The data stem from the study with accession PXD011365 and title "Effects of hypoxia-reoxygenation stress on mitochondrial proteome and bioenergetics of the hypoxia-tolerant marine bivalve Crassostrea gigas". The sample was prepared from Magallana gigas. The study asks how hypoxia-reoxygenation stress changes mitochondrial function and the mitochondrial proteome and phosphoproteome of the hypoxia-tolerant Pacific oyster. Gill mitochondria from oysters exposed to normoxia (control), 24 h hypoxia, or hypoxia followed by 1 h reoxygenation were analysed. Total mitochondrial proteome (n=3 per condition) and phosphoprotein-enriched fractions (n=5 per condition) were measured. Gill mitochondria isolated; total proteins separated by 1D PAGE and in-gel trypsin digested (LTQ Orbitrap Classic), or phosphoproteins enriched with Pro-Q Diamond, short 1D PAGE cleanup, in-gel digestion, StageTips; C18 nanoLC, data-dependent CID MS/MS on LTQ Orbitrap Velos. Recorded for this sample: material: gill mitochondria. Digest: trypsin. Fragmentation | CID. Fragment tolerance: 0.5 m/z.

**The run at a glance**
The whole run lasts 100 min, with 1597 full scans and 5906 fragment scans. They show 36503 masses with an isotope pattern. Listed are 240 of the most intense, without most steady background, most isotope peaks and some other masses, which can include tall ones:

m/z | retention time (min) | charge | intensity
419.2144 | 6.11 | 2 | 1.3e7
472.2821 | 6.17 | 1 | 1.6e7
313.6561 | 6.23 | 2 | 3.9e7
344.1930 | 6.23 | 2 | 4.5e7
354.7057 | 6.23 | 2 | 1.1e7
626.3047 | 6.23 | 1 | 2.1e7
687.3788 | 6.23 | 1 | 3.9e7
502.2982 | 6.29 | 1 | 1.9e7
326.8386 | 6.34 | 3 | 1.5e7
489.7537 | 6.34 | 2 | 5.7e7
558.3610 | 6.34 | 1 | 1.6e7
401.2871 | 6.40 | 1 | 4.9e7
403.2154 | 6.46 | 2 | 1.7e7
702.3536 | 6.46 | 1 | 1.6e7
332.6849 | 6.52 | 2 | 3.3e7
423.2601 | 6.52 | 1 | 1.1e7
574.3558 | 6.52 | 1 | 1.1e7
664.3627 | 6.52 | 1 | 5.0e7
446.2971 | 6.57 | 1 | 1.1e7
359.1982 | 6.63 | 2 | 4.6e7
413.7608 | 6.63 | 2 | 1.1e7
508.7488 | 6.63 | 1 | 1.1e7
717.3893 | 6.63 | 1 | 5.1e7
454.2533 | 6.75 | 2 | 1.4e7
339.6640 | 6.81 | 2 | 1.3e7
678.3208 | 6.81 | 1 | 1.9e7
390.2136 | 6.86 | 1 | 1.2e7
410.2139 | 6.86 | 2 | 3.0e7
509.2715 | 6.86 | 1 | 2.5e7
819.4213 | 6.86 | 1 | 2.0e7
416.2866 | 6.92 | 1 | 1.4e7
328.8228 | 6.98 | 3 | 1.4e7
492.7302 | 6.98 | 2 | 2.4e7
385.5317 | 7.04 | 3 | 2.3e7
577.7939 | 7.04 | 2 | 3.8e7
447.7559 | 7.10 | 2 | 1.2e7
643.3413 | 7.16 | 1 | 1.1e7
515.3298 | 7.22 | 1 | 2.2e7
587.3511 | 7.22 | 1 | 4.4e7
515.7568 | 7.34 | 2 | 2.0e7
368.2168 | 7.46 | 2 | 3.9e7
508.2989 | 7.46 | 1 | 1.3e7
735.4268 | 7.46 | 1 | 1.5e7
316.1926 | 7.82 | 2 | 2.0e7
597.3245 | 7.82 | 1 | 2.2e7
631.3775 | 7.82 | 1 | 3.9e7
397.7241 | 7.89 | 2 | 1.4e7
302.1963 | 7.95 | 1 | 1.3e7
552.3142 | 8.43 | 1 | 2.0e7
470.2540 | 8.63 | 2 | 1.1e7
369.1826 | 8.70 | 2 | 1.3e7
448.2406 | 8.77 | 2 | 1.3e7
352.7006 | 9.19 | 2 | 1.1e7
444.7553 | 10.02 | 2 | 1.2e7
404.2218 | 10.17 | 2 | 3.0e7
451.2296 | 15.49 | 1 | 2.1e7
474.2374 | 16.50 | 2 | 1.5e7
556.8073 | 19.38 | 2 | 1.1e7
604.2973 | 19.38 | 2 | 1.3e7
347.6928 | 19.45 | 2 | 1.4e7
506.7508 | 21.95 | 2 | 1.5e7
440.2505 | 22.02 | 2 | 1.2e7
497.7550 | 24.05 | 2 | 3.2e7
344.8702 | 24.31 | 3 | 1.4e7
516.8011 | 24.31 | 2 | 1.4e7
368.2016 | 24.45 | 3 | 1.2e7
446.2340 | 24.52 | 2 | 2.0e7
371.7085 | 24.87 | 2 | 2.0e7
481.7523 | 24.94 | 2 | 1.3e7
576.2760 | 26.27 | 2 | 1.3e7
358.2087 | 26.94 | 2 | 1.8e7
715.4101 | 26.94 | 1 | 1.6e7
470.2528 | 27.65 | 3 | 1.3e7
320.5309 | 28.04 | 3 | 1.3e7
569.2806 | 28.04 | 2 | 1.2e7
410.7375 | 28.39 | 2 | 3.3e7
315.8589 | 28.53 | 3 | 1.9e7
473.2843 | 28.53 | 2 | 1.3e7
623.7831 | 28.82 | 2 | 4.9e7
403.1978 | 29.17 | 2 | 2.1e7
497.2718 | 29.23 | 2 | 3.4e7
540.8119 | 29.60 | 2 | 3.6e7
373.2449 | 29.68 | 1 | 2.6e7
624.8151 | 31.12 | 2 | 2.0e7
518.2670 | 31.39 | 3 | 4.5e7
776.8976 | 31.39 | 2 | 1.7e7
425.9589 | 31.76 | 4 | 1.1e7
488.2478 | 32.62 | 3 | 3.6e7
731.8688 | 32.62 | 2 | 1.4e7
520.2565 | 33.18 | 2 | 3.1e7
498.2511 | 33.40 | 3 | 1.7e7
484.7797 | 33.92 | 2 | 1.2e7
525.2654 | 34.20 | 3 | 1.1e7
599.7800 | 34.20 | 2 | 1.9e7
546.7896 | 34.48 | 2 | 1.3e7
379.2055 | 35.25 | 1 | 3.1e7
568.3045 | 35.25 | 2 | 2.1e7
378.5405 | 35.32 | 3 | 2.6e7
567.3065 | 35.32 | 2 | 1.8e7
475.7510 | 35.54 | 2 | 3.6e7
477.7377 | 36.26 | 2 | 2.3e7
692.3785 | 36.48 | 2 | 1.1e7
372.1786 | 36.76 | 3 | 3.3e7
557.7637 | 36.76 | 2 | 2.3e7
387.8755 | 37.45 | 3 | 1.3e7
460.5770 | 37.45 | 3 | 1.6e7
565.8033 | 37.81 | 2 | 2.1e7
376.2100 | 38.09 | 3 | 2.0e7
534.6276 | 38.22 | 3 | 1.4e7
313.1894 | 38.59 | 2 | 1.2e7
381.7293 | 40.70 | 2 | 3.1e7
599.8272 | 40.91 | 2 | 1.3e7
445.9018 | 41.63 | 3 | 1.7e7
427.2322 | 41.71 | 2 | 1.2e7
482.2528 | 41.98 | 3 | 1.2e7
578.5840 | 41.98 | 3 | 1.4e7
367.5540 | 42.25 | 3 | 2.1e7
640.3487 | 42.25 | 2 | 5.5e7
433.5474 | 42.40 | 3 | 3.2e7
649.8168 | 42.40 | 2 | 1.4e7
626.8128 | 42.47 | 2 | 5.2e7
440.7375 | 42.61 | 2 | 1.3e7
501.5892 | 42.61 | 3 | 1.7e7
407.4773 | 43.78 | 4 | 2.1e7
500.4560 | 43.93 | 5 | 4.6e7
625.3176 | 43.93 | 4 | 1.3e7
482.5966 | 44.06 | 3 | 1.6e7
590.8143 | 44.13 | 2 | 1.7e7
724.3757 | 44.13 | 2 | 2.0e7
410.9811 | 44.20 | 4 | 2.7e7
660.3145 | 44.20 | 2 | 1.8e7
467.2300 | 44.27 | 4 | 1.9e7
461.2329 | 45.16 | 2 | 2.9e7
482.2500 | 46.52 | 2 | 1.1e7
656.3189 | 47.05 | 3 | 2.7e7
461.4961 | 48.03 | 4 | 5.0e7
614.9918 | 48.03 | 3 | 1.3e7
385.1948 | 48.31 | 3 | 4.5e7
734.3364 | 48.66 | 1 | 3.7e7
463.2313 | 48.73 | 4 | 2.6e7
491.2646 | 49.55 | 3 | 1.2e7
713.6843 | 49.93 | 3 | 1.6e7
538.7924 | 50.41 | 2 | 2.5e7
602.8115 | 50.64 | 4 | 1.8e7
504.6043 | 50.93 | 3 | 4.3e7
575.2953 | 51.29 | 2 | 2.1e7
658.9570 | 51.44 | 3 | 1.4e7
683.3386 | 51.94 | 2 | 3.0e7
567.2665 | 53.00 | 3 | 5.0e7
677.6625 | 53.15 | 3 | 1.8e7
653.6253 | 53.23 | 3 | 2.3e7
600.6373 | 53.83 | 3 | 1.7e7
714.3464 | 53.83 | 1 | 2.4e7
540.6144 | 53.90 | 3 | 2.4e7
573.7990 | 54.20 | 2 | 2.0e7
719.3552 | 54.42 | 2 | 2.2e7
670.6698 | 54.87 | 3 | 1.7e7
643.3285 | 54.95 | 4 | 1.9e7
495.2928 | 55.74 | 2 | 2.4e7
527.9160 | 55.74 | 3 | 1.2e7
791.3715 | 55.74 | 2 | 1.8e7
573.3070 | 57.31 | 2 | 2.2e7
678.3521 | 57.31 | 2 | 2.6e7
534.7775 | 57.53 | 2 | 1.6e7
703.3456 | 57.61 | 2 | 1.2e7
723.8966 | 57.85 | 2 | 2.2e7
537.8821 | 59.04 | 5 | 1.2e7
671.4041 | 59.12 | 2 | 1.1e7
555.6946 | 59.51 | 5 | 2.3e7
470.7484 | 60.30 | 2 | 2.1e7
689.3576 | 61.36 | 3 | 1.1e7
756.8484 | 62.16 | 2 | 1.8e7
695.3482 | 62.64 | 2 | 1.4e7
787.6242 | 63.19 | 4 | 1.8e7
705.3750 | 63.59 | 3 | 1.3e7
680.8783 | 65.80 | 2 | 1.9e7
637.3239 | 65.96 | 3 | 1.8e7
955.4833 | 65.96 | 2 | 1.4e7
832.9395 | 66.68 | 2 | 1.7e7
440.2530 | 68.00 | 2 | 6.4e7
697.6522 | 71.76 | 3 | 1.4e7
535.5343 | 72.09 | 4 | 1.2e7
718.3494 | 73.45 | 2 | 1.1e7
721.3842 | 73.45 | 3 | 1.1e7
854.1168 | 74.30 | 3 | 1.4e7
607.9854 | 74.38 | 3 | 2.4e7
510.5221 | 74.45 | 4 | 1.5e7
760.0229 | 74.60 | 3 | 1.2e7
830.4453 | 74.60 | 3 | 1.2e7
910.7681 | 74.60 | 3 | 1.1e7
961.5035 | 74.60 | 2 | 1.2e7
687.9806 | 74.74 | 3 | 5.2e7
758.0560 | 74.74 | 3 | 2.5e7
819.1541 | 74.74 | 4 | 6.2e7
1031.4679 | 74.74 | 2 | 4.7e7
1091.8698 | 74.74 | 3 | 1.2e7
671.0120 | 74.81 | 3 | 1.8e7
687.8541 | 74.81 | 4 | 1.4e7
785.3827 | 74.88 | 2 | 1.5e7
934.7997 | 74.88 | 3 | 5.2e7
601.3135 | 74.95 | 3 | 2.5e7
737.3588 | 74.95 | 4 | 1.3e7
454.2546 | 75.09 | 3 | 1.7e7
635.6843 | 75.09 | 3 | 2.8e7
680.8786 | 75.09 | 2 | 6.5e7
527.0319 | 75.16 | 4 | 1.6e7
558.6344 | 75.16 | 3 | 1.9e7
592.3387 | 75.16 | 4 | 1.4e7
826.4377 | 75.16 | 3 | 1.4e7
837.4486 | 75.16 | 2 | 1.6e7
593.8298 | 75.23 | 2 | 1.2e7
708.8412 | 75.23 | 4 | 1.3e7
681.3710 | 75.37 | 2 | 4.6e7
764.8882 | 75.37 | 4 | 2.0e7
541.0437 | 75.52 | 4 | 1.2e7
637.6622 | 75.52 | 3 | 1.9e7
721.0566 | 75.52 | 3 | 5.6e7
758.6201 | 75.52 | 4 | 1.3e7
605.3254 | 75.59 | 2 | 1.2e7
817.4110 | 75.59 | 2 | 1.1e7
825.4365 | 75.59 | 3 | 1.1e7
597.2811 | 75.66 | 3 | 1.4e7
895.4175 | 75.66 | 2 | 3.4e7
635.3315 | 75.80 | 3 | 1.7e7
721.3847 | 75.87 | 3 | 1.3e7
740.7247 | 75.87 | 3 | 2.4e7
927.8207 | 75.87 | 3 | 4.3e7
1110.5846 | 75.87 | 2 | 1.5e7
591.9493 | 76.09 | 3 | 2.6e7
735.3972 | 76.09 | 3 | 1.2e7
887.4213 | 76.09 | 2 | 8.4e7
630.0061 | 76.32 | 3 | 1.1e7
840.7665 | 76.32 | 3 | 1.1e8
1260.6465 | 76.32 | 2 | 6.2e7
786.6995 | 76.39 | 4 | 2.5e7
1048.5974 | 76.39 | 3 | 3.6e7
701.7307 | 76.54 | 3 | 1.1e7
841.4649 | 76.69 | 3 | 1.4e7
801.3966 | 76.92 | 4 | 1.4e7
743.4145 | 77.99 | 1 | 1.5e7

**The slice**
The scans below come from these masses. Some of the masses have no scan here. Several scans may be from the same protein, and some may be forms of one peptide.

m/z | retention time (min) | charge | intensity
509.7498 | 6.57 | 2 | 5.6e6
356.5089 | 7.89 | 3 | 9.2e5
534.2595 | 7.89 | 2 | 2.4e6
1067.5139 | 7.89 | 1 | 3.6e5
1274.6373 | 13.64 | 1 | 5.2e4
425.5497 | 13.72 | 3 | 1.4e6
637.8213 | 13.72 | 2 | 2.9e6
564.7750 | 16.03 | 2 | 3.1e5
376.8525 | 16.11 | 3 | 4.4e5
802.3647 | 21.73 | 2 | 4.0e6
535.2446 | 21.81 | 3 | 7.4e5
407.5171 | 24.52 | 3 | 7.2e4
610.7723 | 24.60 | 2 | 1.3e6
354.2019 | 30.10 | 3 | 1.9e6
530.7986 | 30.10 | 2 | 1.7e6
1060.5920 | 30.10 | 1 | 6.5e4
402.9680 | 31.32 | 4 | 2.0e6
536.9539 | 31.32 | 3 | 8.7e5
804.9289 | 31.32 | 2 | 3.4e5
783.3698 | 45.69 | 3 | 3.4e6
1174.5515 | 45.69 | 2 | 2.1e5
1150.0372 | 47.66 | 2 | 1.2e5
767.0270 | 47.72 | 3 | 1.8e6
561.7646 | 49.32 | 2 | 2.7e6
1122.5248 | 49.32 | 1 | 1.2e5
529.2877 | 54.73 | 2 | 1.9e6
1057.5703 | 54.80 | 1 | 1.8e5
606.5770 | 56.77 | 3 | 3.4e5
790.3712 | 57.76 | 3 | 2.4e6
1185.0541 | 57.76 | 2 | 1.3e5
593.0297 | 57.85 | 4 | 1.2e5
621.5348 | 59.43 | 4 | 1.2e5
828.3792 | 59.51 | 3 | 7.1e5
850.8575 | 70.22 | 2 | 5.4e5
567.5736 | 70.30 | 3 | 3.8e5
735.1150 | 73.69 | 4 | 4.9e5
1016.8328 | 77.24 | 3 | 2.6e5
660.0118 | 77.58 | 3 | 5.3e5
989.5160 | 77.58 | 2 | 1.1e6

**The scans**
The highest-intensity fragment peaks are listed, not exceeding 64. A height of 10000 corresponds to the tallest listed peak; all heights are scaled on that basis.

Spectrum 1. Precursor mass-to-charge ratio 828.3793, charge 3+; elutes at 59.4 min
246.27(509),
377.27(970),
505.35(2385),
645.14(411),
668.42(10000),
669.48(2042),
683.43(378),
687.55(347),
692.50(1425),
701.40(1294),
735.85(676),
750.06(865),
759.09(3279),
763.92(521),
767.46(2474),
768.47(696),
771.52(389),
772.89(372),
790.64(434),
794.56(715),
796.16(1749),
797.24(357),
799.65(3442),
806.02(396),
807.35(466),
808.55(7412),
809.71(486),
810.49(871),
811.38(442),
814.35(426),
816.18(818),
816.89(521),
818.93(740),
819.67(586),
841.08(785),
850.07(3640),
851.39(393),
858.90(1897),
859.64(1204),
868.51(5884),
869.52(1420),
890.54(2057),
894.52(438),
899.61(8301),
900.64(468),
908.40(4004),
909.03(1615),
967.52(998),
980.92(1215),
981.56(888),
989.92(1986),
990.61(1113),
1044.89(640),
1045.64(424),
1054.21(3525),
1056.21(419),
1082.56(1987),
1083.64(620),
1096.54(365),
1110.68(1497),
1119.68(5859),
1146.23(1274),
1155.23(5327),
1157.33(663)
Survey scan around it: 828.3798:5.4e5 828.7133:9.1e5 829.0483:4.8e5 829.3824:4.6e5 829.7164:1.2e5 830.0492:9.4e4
Identified fragments:
| m/z | ion |
|---|---|
| 246.27 | y2 |
| 377.27 | y3 |
| 505.35 | y4 |
| 668.42 | y5 |
| 669.48 | y5 M+1 |
| 692.50 | b14-H2O(2+) |
| 701.40 | b14(2+) |
| 750.06 | b15-H2O(2+) |
| 759.09 | b15(2+) |
| 767.46 | y6 |
| 768.47 | y6 M+1 |
| 808.55 | b16(2+) |
| 850.07 | b17-H2O(2+) |
| 851.39 | y7-NH3 |
| 858.90 | b17(2+) |
| 868.51 | y7 |
| 869.52 | y7 M+1 |
| 899.61 | b18-H2O(2+) |
| 908.40 | b18(2+) |
| 967.52 | y8 |
| 980.92 | b19-H2O(2+) |
| 989.92 | b19(2+) |
| 1054.21 | b20(2+) |
| 1056.21 | y19(2+) |
| 1082.56 | y9 |
| 1083.64 | y9 M+1 |
| 1110.68 | b21-H2O(2+) |
| 1119.68 | b21(2+) |
| 1146.23 | b22-H2O(2+) |
| 1155.23 | b22(2+) |
| 1157.33 | y21(2+) |
Top candidate: AVSDTHMGTADDSLDVTVYQMAR 99%
Source protein: Mammalian ependymin-related protein 1 (A0A8W8LRI1, Magallana gigas)

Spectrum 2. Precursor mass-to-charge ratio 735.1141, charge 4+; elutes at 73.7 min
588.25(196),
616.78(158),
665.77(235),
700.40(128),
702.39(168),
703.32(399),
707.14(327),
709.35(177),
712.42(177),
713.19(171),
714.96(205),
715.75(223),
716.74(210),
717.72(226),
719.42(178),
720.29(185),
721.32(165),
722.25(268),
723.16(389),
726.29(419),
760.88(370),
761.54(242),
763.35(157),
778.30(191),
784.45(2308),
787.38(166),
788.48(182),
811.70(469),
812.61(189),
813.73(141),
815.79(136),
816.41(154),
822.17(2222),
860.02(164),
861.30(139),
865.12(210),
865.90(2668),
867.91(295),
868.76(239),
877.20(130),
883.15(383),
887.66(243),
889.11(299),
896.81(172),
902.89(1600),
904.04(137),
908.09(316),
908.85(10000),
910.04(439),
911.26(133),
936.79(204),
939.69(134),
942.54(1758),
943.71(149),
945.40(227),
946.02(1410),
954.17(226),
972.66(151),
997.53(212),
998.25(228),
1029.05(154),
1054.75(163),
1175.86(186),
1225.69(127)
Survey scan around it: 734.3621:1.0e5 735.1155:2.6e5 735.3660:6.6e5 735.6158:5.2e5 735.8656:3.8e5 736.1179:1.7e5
Identified fragments:
| m/z | ion |
|---|---|
| 760.88 | y12(2+) |
| 784.45 | y20(3+) |
| 822.17 | y21(3+) |
| 865.90 | y22(3+) |
| 867.91 | y14(2+) |
| 908.85 | y23(3+) |
| 942.54 | y24(3+) |
| 954.17 | y16(2+) |
| 997.53 | y17(2+) |
Top candidate: LTEMINELSTALTGVKHEQEYM(+15.99)EVR 99%
Source protein: GOLD domain-containing protein (A0A8W8K184, Magallana gigas)

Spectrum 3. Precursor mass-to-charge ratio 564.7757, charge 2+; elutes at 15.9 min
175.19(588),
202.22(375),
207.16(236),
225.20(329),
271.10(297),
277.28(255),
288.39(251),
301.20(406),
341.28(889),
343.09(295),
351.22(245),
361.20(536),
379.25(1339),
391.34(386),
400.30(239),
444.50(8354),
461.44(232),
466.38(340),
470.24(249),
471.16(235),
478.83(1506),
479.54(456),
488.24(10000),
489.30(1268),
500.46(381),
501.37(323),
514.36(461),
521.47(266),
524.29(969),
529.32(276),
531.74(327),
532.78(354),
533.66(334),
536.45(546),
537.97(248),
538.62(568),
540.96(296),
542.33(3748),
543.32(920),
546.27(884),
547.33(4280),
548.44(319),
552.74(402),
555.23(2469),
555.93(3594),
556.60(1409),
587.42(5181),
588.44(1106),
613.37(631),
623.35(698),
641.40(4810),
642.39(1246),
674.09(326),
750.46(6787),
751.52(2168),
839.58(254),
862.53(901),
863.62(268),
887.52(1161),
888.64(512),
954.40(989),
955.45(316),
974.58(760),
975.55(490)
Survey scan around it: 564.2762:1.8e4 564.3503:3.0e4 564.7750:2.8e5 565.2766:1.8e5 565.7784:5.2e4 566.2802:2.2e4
Identified fragments:
| m/z | ion |
|---|---|
| 175.19 | y1 |
| 351.22 | a4 |
| 361.20 | b4-H2O |
| 379.25 | b4 |
| 391.34 | y3 |
| 444.50 | y7(2+) |
| 470.24 | y4-H2O |
| 478.83 | y8-H2O(2+) |
| 488.24 | y4 |
| 489.30 | y4 M+1 |
| 514.36 | a5 |
| 524.29 | b5-H2O |
| 536.45 | y9(2+) |
| 542.33 | b5 |
| 543.32 | b5 M+1 |
| 555.93 | precursor-H2O(2+) |
| 556.60 | precursor-NH3(2+) |
| 587.42 | y5 |
| 588.44 | y5 M+1 |
| 613.37 | a6 |
| 623.35 | b6-H2O |
| 641.40 | b6 |
| 642.39 | b6 M+1 |
| 750.46 | y6 |
| 751.52 | y6 M+1 |
| 887.52 | y7 |
| 888.64 | y7 M+1 |
| 954.40 | b9 |
| 955.45 | b9 M+1 |
| 974.58 | y8 |
| 975.55 | y8 M+1 |
Top candidate: GPSHYVPSER 99%
Source protein: Uncharacterized protein (CGI_10014227, K1R699, Magallana gigas)

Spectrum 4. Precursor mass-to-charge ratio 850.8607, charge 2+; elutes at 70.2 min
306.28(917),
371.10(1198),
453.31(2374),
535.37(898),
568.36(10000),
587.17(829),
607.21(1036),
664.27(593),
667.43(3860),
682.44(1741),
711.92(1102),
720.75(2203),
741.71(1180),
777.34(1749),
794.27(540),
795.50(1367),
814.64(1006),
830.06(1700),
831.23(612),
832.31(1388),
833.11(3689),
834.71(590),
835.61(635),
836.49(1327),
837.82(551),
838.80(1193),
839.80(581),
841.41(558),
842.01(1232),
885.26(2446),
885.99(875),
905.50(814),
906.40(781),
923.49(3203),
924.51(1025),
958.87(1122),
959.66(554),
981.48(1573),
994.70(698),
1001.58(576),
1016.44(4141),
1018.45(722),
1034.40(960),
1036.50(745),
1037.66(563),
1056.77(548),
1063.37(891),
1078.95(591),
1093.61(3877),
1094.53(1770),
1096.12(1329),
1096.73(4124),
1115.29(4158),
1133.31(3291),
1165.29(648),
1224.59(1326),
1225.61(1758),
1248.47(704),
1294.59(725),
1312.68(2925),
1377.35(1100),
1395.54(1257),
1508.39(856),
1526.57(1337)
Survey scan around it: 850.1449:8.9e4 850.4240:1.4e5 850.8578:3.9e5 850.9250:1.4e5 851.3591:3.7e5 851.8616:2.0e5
Identified fragments:
| m/z | ion |
|---|---|
| 306.28 | y2 |
| 371.10 | b3-H2O |
| 453.31 | y3 |
| 568.36 | y4 |
| 587.17 | b5-H2O |
| 667.43 | y5 |
| 711.92 | y11-H2O(2+) |
| 835.61 | y6-H2O |
| 836.49 | y6-NH3 |
| 842.01 | precursor-H2O(2+) |
| 981.48 | y7 |
| 1016.44 | b8-H2O |
| 1034.40 | b8 |
| 1096.73 | y8 |
| 1133.31 | b9 |
| 1225.61 | y9 |
| 1248.47 | b10 |
| 1294.59 | y10-H2O |
| 1312.68 | y10 |
| 1395.54 | b11 |
| 1526.57 | b12 |
Top candidate: EMQSEDQWVDFMR 99%
Source protein: Uncharacterized protein (CGI_10014227, K1R699, Magallana gigas)

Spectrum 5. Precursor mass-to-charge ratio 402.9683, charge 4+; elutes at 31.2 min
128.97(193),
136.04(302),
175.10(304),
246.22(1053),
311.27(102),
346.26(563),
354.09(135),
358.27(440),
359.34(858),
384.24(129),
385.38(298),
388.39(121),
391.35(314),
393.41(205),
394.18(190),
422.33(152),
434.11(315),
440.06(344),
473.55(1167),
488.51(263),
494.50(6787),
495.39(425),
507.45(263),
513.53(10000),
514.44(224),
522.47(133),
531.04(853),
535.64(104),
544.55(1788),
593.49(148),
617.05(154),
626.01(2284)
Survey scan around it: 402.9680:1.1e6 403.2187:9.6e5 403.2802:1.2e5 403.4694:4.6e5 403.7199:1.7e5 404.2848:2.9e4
Identified fragments:
| m/z | ion |
|---|---|
| 136.04 | imm. Y |
| 175.10 | y1 |
| 246.22 | y2 |
| 359.34 | y3 |
| 440.06 | y11(3+) |
| 473.55 | y8(2+) |
| 494.50 | y12(3+) |
| 513.53 | y13(3+) |
| 531.04 | y9(2+) |
| 544.55 | b10(2+) |
| 626.01 | b11(2+) |
Top candidate: AGYEKDGRPLYIAR 99%
Source protein: Natterin-1 (CGI_10000854, K1Q7Q8, Magallana gigas)

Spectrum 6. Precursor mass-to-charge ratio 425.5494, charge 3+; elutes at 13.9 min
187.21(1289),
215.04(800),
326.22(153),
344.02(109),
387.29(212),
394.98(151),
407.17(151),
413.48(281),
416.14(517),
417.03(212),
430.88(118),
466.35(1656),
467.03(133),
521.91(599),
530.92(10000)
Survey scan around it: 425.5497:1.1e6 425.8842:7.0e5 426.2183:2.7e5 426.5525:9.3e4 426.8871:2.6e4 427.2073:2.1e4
Identified fragments:
| m/z | ion |
|---|---|
| 187.21 | a2 |
| 215.04 | b2 |
| 466.35 | y8(2+) |
| 521.91 | y9-H2O(2+) |
| 530.92 | y9(2+) |
Top candidate: DVEASDNIQKR 90%
Source protein: Secreted protein (A0A8W8JE74, Magallana gigas)

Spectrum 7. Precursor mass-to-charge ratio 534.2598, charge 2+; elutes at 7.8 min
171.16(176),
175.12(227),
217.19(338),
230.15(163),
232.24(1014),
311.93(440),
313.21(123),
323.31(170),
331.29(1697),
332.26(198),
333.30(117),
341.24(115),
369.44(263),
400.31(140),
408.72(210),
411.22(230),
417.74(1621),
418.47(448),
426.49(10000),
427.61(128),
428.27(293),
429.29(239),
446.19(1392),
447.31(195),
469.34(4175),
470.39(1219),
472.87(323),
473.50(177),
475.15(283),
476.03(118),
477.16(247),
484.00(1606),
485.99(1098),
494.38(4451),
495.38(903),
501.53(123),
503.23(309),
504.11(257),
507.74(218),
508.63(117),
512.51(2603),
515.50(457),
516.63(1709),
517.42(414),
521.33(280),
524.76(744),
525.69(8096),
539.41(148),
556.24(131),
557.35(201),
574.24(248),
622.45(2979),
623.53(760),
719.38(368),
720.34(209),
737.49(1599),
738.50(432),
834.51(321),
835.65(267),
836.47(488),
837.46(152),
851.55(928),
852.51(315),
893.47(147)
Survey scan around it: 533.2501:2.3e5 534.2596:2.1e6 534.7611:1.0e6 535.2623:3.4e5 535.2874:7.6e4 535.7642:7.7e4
Identified fragments:
| m/z | ion |
|---|---|
| 175.12 | y1 |
| 217.19 | b2 |
| 232.24 | y2 |
| 311.93 | y5(2+) |
| 331.29 | y3 or b3 |
| 426.49 | y7(2+) |
| 428.27 | b4-H2O |
| 446.19 | b4 |
| 447.31 | b4 M+1 |
| 484.00 | y8(2+) |
| 494.38 | y4 |
| 495.38 | y4 M+1 |
| 525.69 | precursor-H2O(2+) |
| 557.35 | b5-NH3 |
| 574.24 | b5 |
| 622.45 | y5 |
| 623.53 | y5 M+1 |
| 737.49 | y6 |
| 738.50 | y6 M+1 |
| 834.51 | y7-NH3 |
| 836.47 | b7 |
| 837.46 | b7 M+1 |
| 851.55 | y7 |
| 852.51 | y7 M+1 |
| 893.47 | b8 |
Top candidate: TDNDKYVGR 99%
Source protein: Natterin-1 (CGI_10000854, K1Q7Q8, Magallana gigas)

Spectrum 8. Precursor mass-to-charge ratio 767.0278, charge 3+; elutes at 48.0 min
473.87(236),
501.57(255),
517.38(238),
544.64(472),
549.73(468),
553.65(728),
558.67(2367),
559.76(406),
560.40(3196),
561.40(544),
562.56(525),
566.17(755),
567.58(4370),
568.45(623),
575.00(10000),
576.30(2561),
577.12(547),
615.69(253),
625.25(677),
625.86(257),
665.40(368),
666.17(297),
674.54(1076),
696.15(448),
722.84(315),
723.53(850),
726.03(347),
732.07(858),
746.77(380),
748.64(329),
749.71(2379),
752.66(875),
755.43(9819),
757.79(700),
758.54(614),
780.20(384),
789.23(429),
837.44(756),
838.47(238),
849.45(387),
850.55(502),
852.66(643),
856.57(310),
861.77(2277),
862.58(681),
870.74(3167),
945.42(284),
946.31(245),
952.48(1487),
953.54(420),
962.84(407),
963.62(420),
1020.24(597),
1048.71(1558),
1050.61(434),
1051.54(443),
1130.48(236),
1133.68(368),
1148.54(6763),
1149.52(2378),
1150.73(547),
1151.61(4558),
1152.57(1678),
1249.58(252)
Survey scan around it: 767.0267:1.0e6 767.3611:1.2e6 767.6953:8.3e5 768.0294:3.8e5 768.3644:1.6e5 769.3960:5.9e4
Identified fragments:
| m/z | ion |
|---|---|
| 560.40 | y6 |
| 567.58 | b10-H2O(2+) |
| 575.00 | y11(2+) |
| 576.30 | b10(2+) |
| 674.54 | b12(2+) |
| 726.03 | y14(2+) |
| 732.07 | b13(2+) |
| 837.44 | y8 |
| 838.47 | y8 M+1 |
| 849.45 | b7 |
| 861.77 | b15-H2O(2+) or b15-NH3(2+) |
| 870.74 | b15(2+) |
| 952.48 | y9 |
| 953.54 | y9 M+1 |
| 963.62 | b8 |
| 1048.71 | b19(2+) |
| 1050.61 | b9 |
| 1051.54 | y10 |
| 1148.54 | y11 |
| 1149.52 | y11 M+1 |
| 1151.61 | b10 |
| 1152.57 | b10 M+1 |
| 1249.58 | y12 |
Top candidate: LFDRGPYNSTPVDNYPSGDGK 99%
Source protein: Uncharacterized protein (CGI_10014227, K1R699, Magallana gigas)

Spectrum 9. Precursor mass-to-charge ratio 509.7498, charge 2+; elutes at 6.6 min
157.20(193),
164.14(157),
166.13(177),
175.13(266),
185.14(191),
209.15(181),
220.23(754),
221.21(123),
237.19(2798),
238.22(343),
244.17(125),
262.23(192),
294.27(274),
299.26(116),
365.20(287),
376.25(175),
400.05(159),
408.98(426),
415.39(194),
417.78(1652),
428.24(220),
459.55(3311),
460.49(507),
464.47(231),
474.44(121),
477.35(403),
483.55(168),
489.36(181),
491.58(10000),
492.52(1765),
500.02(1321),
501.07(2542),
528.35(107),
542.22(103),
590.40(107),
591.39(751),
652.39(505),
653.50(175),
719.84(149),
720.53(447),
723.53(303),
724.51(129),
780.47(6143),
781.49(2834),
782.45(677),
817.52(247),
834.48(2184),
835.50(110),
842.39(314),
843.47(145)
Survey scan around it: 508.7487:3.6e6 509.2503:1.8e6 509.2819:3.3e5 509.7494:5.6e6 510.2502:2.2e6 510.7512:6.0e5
Identified fragments:
| m/z | ion |
|---|---|
| 175.13 | y1 |
| 417.78 | y7(2+) |
| 428.24 | b4 |
| 477.35 | y4 |
| 501.07 | precursor-H2O(2+) |
| 591.39 | y5 |
| 720.53 | y6 |
| 817.52 | y7-NH3 |
| 834.48 | y7 |
| 835.50 | y7 M+1 |
Top candidate: AINENTNSR 99%
Source protein: GOLD domain-containing protein (A0A8W8K184, Magallana gigas)

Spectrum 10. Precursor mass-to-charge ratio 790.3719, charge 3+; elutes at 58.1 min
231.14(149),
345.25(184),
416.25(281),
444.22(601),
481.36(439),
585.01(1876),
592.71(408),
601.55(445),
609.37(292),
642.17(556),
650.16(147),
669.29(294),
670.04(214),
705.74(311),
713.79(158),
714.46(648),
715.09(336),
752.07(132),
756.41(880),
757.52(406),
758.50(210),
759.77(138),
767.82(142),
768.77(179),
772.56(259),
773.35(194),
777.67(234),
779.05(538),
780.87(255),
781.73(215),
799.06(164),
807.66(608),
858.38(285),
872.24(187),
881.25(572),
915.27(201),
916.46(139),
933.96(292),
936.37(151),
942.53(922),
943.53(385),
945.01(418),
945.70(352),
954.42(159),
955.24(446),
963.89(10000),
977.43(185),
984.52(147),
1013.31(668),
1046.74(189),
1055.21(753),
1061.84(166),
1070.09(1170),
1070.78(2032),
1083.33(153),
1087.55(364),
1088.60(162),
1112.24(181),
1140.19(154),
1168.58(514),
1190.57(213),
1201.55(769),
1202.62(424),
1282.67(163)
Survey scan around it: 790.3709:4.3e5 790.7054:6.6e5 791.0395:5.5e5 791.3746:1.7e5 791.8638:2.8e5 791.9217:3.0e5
Identified fragments:
| m/z | ion |
|---|---|
| 231.14 | b2 |
| 416.25 | a4 |
| 444.22 | b4 |
| 481.36 | y5 |
| 585.01 | y10(2+) |
| 601.55 | b10(2+) |
| 609.37 | y6 |
| 714.46 | b12(2+) |
| 756.41 | y7 |
| 757.52 | y7 M+1 |
| 942.53 | y8 |
| 943.53 | y8 M+1 |
| 945.01 | b15(2+) |
| 963.89 | y16(2+) |
| 1013.31 | y17(2+) |
| 1055.21 | b17(2+) |
| 1070.09 | y18(2+) |
| 1087.55 | b9 |
| 1088.60 | b9 M+1 |
| 1168.58 | y10 |
| 1201.55 | b10 |
| 1202.62 | b10 M+1 |
| 1282.67 | y11 |
Top candidate: TENVPNRFENPEWFQGYGGK 99%
Source protein: Uncharacterized protein (CGI_10021467, K1Q7P7, Magallana gigas)

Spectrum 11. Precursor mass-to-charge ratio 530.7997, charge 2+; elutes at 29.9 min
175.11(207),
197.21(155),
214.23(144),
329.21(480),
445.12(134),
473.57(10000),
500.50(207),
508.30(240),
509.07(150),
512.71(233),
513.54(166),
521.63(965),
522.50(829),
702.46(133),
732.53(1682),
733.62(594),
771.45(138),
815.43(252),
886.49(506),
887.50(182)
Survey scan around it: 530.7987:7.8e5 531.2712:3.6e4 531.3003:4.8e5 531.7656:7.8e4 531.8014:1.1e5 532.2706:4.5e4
Identified fragments:
| m/z | ion |
|---|---|
| 175.11 | y1 |
| 329.21 | b3 |
| 473.57 | y8(2+) |
| 521.63 | precursor-H2O(2+) |
| 702.46 | b6 |
| 732.53 | y6 |
| 733.62 | y6 M+1 |
| 815.43 | b7 |
| 886.49 | b8 |
| 887.50 | b8 M+1 |
Top candidate: DGRPLYIAR 99%
Source protein: Natterin-1 (CGI_10000854, K1Q7Q8, Magallana gigas)

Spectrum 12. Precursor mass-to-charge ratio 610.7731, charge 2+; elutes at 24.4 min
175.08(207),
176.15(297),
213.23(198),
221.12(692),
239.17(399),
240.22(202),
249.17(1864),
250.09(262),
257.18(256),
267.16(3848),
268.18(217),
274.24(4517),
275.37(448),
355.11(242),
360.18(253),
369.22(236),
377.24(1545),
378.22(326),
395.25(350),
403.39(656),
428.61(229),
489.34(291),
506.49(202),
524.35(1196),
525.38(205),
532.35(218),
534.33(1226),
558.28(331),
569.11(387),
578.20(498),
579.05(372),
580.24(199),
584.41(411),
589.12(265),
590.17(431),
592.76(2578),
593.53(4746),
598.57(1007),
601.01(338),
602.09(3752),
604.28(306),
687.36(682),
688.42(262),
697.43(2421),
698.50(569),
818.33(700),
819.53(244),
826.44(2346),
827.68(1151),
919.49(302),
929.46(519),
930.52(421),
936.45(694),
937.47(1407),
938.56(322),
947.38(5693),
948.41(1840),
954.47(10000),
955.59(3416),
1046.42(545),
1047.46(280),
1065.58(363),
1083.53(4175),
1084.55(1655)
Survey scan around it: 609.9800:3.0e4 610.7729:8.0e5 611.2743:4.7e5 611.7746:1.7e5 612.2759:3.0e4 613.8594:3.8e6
Identified fragments:
| m/z | ion |
|---|---|
| 175.08 | y1 |
| 239.17 | a2 |
| 249.17 | b2-H2O |
| 257.18 | y2-NH3 |
| 267.16 | b2 |
| 274.24 | y2 |
| 377.24 | b3-H2O |
| 395.25 | b3 |
| 403.39 | y3 |
| 524.35 | b4 |
| 525.38 | b4 M+1 |
| 534.33 | y4 |
| 602.09 | precursor-H2O(2+) |
| 687.36 | b5 |
| 688.42 | b5 M+1 |
| 697.43 | y5 |
| 698.50 | y5 M+1 |
| 818.33 | b6 |
| 819.53 | b6 M+1 |
| 826.44 | y6 |
| 929.46 | b7-H2O |
| 936.45 | y7-H2O |
| 937.47 | y7-NH3 |
| 938.56 | y7-NH3 M+1 |
| 947.38 | b7 |
| 948.41 | b7 M+1 |
| 954.47 | y7 |
| 955.59 | y7 M+1 |
| 1046.42 | b8 |
| 1047.46 | b8 M+1 |
| 1065.58 | y8-H2O |
| 1083.53 | y8 |
| 1084.55 | y8 M+1 |
Top candidate: HEQEYMEVR 99%
Source protein: GOLD domain-containing protein (A0A8W8K184, Magallana gigas)

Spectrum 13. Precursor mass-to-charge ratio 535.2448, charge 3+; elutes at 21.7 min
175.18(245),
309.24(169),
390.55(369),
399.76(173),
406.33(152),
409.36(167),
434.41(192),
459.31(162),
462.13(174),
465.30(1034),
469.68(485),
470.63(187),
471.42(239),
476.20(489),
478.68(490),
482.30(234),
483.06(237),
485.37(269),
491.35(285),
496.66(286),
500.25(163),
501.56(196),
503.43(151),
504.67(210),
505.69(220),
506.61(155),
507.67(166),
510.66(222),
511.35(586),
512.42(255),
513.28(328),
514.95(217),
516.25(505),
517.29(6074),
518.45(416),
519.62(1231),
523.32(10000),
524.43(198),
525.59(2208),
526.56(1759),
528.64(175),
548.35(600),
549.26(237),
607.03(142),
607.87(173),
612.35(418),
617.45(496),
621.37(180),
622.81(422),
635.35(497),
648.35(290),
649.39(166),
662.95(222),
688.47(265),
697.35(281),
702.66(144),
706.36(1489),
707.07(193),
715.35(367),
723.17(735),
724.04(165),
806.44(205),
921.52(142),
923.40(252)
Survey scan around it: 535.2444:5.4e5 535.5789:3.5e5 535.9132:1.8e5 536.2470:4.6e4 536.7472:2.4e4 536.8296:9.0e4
Identified fragments:
| m/z | ion |
|---|---|
| 485.37 | b10(2+) |
| 491.35 | y4 |
| 548.35 | y5 |
| 617.45 | y6-H2O |
| 635.35 | y6 |
| 648.35 | b7 |
| 706.36 | b15-H2O(2+) or y14-H2O(2+) |
| 806.44 | b9 |
Top candidate: SSSTGEVGTYSGTTNR 99%
Source protein: Secreted protein (A0A8W8JE74, Magallana gigas)

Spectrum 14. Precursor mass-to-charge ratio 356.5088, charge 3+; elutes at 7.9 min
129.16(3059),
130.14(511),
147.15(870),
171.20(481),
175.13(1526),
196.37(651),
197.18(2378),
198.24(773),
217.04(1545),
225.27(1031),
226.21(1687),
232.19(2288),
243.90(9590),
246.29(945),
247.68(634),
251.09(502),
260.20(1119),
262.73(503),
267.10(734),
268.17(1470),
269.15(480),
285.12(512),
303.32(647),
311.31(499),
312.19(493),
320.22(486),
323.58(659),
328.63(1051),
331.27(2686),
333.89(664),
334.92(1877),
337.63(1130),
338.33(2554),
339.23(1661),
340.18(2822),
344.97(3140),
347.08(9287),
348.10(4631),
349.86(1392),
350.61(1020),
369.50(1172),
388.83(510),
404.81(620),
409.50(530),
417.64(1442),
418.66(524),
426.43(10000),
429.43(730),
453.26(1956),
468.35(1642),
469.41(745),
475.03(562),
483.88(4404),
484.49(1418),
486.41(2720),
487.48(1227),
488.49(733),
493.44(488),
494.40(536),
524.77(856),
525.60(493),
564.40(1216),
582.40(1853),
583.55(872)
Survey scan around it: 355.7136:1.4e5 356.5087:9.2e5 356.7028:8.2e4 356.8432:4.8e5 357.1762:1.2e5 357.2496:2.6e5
Same neutral mass as scan 7, in a different charge state and at about the same time. Recurring here: that scan's b2, y1, y2, y4, y7(2+) and y8(2+).
Identified fragments:
| m/z | ion |
|---|---|
| 175.13 | y1 |
| 217.04 | b2 |
| 232.19 | y2 |
| 247.68 | y4(2+) |
| 331.27 | y3 |
| 350.61 | precursor-H2O(3+) |
| 369.50 | y6(2+) or b6(2+) |
| 426.43 | y7(2+) |
| 483.88 | y8(2+) |
| 494.40 | y4 |
Top candidate: TDNDKYVGR 99%
Source protein: Natterin-1 (CGI_10000854, K1Q7Q8, Magallana gigas)

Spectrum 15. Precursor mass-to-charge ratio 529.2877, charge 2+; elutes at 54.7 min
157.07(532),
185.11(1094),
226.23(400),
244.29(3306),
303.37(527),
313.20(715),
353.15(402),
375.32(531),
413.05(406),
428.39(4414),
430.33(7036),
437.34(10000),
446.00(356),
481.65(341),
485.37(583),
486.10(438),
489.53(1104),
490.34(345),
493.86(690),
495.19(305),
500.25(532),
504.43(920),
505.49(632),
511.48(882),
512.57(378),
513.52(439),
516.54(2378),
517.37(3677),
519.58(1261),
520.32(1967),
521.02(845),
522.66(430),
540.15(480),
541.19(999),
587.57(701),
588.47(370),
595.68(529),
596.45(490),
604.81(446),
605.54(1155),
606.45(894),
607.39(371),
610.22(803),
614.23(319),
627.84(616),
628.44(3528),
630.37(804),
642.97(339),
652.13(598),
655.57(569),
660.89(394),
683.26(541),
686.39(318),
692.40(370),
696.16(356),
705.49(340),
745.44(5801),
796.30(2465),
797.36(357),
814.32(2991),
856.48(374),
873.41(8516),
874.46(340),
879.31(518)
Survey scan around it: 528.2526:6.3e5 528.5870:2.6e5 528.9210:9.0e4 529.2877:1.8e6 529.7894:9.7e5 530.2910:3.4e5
Identified fragments:
| m/z | ion |
|---|---|
| 157.07 | a2 |
| 185.11 | b2 |
| 226.23 | y2-H2O |
| 244.29 | y2 |
| 313.20 | b3 |
| 428.39 | b4 |
| 430.33 | y3 |
| 437.34 | y7(2+) |
| 500.25 | y4-NH3 |
| 517.37 | y4 |
| 520.32 | precursor-H2O(2+) |
| 541.19 | b5 |
| 610.22 | b6-H2O |
| 628.44 | b6 |
| 630.37 | y5 |
| 745.44 | y6 |
| 796.30 | b7-H2O |
| 814.32 | b7 |
| 856.48 | y7-NH3 |
| 873.41 | y7 |
| 874.46 | y7 M+1 |
Top candidate: ALQDLSWPK 99%
Source protein: Uncharacterized protein (CGI_10014227, K1R699, Magallana gigas)

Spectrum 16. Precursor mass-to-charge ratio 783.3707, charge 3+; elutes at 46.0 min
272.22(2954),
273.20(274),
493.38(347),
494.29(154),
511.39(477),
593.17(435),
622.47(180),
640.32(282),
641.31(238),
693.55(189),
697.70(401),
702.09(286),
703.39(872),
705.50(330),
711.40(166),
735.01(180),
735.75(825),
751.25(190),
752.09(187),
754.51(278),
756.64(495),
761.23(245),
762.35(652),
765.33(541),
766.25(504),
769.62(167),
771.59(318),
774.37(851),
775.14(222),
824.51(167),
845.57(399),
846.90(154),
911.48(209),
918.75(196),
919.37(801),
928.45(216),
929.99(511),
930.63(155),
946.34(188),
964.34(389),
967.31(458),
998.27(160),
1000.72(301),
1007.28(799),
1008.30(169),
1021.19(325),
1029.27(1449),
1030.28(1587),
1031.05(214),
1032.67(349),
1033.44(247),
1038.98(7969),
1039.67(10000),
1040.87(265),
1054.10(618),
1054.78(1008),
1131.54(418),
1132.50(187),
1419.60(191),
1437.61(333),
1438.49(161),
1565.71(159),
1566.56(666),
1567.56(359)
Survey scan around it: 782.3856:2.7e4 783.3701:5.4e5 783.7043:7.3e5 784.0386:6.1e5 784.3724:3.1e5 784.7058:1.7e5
Identified fragments:
| m/z | ion |
|---|---|
| 272.22 | y2 |
| 702.09 | y13(2+) |
| 735.75 | y20(3+) |
| 754.51 | y21(3+) |
| 765.33 | y7-NH3 |
| 845.57 | y16(2+) |
| 911.48 | y8 |
| 919.37 | y17(2+) |
| 928.45 | b9-H2O |
| 946.34 | b9 |
| 1000.72 | y18(2+) |
| 1029.27 | y19(2+) |
| 1030.28 | b20-H2O(2+) |
| 1038.98 | b20(2+) |
| 1437.61 | b14 |
| 1438.49 | b14 M+1 |
| 1566.56 | b15 |
| 1567.56 | b15 M+1 |
Top candidate: SGM(+15.99)GYM(+15.99)STVGYTGIEPGIKDPR 90%
Source protein: Mammalian ependymin-related protein 1 (A0A8W8LRI1, Magallana gigas)

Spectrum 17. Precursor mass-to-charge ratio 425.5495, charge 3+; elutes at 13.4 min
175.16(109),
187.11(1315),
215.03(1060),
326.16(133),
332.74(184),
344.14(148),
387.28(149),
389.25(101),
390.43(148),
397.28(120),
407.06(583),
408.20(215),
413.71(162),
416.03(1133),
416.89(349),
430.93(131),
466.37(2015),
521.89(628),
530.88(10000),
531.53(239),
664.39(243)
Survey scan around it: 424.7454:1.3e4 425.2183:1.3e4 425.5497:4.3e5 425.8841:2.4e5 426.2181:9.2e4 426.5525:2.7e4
Same precursor as scan 6. Shared peaks include that scan's b2, y8(2+) and y9(2+).
Identified fragments:
| m/z | ion |
|---|---|
| 187.11 | a2 |
| 215.03 | b2 |
| 466.37 | y8(2+) |
| 521.89 | y9-H2O(2+) |
| 530.88 | y9(2+) |
Top candidate: DVEASDNIQKR 99%
Source protein: Secreted protein (A0A8W8JE74, Magallana gigas)

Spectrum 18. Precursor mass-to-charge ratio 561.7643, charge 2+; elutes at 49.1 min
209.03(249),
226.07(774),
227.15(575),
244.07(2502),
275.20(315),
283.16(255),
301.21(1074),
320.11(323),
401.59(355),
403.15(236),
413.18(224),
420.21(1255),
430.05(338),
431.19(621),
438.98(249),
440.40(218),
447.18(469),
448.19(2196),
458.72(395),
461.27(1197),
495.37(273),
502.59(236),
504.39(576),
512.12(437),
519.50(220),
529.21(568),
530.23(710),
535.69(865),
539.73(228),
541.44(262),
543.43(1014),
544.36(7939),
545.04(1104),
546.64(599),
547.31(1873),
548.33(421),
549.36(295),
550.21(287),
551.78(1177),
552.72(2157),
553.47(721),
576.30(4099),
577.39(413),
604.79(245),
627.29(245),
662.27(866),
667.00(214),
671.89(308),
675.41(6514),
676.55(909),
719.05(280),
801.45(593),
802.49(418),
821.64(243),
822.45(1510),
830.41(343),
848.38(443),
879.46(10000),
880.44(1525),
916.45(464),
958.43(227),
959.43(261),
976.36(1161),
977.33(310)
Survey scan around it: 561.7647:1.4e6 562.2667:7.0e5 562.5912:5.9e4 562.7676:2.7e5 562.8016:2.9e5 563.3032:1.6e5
Identified fragments:
| m/z | ion |
|---|---|
| 226.07 | b2-H2O |
| 244.07 | b2 |
| 275.20 | y2 |
| 283.16 | b3-H2O |
| 301.21 | b3 |
| 420.21 | a4 |
| 431.19 | b4-NH3 |
| 448.19 | b4 |
| 461.27 | y3 |
| 529.21 | b5-H2O |
| 530.23 | b5-NH3 |
| 547.31 | b5 |
| 548.33 | b5 M+1 |
| 552.72 | precursor-H2O(2+) |
| 576.30 | y4 |
| 577.39 | y4 M+1 |
| 662.27 | b6 |
| 675.41 | y5 |
| 676.55 | y5 M+1 |
| 822.45 | y6 |
| 830.41 | b7-H2O |
| 848.38 | b7 |
| 879.46 | y7 |
| 880.44 | y7 M+1 |
| 958.43 | b8-H2O |
| 959.43 | b8-NH3 |
| 976.36 | b8 |
| 977.33 | b8 M+1 |
Top candidate: DQGFVDWQK 99%
Source protein: Natterin-1 (CGI_10000854, K1Q7Q8, Magallana gigas)

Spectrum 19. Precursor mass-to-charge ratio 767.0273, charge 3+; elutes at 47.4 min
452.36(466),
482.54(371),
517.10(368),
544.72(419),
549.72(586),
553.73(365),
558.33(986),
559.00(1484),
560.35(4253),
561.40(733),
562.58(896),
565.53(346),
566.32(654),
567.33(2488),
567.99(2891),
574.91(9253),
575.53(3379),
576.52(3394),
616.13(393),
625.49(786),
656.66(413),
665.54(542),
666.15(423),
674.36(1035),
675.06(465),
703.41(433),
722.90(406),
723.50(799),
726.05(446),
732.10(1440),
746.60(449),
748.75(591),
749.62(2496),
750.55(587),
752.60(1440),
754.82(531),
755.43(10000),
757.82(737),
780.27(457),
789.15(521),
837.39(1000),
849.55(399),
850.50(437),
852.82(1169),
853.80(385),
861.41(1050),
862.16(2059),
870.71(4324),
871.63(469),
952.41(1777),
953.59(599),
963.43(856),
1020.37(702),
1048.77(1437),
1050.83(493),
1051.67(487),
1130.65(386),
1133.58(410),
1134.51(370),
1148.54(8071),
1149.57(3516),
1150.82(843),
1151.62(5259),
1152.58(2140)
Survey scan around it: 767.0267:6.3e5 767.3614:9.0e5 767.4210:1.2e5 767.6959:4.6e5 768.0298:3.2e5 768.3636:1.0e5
Same precursor as scan 8. Shared peaks include that scan's b13(2+), b15(2+), b19(2+), y6, y8, y9, y11 and y11(2+).
Identified fragments:
| m/z | ion |
|---|---|
| 560.35 | y6 |
| 561.40 | y6 M+1 |
| 567.33 | b10-H2O(2+) |
| 574.91 | y11(2+) |
| 576.52 | b10(2+) |
| 674.36 | b12(2+) |
| 732.10 | b13(2+) |
| 837.39 | y8 |
| 849.55 | b7 |
| 861.41 | b15-H2O(2+) |
| 870.71 | b15(2+) |
| 952.41 | y9 |
| 953.59 | y9 M+1 |
| 963.43 | b8 |
| 1048.77 | b19(2+) |
| 1133.58 | b10-H2O |
| 1148.54 | y11 |
| 1149.57 | y11 M+1 |
| 1151.62 | b10 |
| 1152.58 | b10 M+1 |
Top candidate: LFDRGPYNSTPVDNYPSGDGK 99%
Source protein: Uncharacterized protein (CGI_10014227, K1R699, Magallana gigas)

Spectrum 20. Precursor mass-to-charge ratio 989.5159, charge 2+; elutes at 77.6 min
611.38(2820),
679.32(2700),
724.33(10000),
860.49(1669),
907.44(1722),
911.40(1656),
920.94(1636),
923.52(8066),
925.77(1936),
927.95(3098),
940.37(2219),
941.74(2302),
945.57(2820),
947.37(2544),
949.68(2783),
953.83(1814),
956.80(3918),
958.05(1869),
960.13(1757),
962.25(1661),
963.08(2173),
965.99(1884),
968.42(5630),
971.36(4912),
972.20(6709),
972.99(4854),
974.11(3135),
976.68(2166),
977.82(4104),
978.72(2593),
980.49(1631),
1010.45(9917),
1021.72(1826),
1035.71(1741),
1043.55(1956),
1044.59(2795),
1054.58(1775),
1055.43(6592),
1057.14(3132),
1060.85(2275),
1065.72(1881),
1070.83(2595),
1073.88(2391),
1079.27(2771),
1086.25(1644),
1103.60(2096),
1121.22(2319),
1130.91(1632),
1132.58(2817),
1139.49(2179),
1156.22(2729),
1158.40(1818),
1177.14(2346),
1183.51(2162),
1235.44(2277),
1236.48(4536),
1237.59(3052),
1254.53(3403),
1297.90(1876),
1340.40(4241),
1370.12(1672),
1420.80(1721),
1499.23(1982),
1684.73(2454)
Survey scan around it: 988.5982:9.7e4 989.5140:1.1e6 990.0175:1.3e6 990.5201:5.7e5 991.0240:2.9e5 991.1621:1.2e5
Identified fragments:
| m/z | ion |
|---|---|
| 611.38 | b6 |
| 679.32 | y6 |
| 724.33 | b7 |
| 923.52 | y8 |
| 968.42 | b9 |
| 980.49 | precursor-H2O(2+) |
| 1010.45 | y9 |
| 1055.43 | b10 |
| 1139.49 | y10 |
| 1254.53 | y11 |
| 1684.73 | b16 |
Top candidate: (+42.01)-ATVLIAIDESPFAENAFK 90%
Source protein: UspA domain-containing protein (A0A8W8LZT0, Magallana gigas)

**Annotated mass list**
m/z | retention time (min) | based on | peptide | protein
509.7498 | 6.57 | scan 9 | AINENTNSR | GOLD domain-containing protein (A0A8W8K184)
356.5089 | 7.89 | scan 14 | TDNDKYVGR | Natterin-1 (K1Q7Q8)
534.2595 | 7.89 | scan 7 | TDNDKYVGR | Natterin-1 (K1Q7Q8)
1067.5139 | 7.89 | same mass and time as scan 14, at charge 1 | TDNDKYVGR | Natterin-1 (K1Q7Q8)
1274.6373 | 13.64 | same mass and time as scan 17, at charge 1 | DVEASDNIQKR | Secreted protein (A0A8W8JE74)
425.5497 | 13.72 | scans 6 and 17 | DVEASDNIQKR | Secreted protein (A0A8W8JE74)
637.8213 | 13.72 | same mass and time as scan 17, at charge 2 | DVEASDNIQKR | Secreted protein (A0A8W8JE74)
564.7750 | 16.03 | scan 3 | GPSHYVPSER | Uncharacterized protein (K1R699)
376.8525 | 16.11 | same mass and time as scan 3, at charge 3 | GPSHYVPSER | Uncharacterized protein (K1R699)
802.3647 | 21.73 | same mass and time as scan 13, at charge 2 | SSSTGEVGTYSGTTNR | Secreted protein (A0A8W8JE74)
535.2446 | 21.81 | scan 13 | SSSTGEVGTYSGTTNR | Secreted protein (A0A8W8JE74)
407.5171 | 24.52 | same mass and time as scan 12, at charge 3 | HEQEYMEVR | GOLD domain-containing protein (A0A8W8K184)
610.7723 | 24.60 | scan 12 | HEQEYMEVR | GOLD domain-containing protein (A0A8W8K184)
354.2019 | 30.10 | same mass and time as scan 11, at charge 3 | DGRPLYIAR | Natterin-1 (K1Q7Q8)
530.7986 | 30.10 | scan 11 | DGRPLYIAR | Natterin-1 (K1Q7Q8)
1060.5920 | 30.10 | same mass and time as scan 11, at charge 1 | DGRPLYIAR | Natterin-1 (K1Q7Q8)
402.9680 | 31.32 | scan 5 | AGYEKDGRPLYIAR | Natterin-1 (K1Q7Q8)
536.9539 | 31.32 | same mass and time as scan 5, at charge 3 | AGYEKDGRPLYIAR | Natterin-1 (K1Q7Q8)
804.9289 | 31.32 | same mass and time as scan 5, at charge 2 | AGYEKDGRPLYIAR | Natterin-1 (K1Q7Q8)
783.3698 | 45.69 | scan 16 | SGM(+15.99)GYM(+15.99)STVGYTGIEPGIKDPR | Mammalian ependymin-related protein 1 (A0A8W8LRI1)
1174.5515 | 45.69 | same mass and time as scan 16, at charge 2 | SGM(+15.99)GYM(+15.99)STVGYTGIEPGIKDPR | Mammalian ependymin-related protein 1 (A0A8W8LRI1)
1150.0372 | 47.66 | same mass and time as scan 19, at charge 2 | LFDRGPYNSTPVDNYPSGDGK | Uncharacterized protein (K1R699)
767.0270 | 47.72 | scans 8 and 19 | LFDRGPYNSTPVDNYPSGDGK | Uncharacterized protein (K1R699)
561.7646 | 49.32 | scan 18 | DQGFVDWQK | Natterin-1 (K1Q7Q8)
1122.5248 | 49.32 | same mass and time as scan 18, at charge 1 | DQGFVDWQK | Natterin-1 (K1Q7Q8)
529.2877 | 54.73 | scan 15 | ALQDLSWPK | Uncharacterized protein (K1R699)
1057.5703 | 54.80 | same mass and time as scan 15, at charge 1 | ALQDLSWPK | Uncharacterized protein (K1R699)
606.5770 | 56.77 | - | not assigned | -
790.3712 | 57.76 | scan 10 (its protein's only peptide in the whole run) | TENVPNRFENPEWFQGYGGK | Uncharacterized protein (K1Q7P7) (rests on one peptide)
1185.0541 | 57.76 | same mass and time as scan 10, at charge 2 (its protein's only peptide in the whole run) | TENVPNRFENPEWFQGYGGK | Uncharacterized protein (K1Q7P7) (rests on one peptide)
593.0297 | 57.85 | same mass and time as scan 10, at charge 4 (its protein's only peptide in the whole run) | TENVPNRFENPEWFQGYGGK | Uncharacterized protein (K1Q7P7) (rests on one peptide)
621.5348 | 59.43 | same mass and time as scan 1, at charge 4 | AVSDTHMGTADDSLDVTVYQMAR | Mammalian ependymin-related protein 1 (A0A8W8LRI1)
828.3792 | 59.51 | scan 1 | AVSDTHMGTADDSLDVTVYQMAR | Mammalian ependymin-related protein 1 (A0A8W8LRI1)
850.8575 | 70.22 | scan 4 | EMQSEDQWVDFMR | Uncharacterized protein (K1R699)
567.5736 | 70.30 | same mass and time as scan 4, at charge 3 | EMQSEDQWVDFMR | Uncharacterized protein (K1R699)
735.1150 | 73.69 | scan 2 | LTEMINELSTALTGVKHEQEYM(+15.99)EVR | GOLD domain-containing protein (A0A8W8K184)
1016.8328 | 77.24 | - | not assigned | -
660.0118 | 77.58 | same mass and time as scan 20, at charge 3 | (+42.01)-ATVLIAIDESPFAENAFK | UspA domain-containing protein (A0A8W8LZT0)
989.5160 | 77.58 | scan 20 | (+42.01)-ATVLIAIDESPFAENAFK | UspA domain-containing protein (A0A8W8LZT0)

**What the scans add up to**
- Scans 1 and 16: 2 peptides of Mammalian ependymin-related protein 1 (A0A8W8LRI1, Magallana gigas). These scans cover residues 118-140 and 170-191 of its 225 residues.
- Scans 2, 9 and 12: 3 peptides of GOLD domain-containing protein (A0A8W8K184, Magallana gigas). These scans cover residues 132-156 and 162-170 of its 203 residues.
- Scans 3, 4, 8, 15 and 19: 4 peptides of Uncharacterized protein (CGI_10014227, K1R699, Magallana gigas). These scans cover residues 27-47, 53-62, 83-95 and 134-142 of its 190 residues.
- Scans 5, 7, 11, 14 and 18: 4 peptides of Natterin-1 (CGI_10000854, K1Q7Q8, Magallana gigas). These scans cover residues 19-32, 74-82 and 95-103 of its 145 residues.
- Scans 6, 13 and 17: 2 peptides of Secreted protein (A0A8W8JE74, Magallana gigas). These scans cover residues 99-114 and 127-137 of its 187 residues.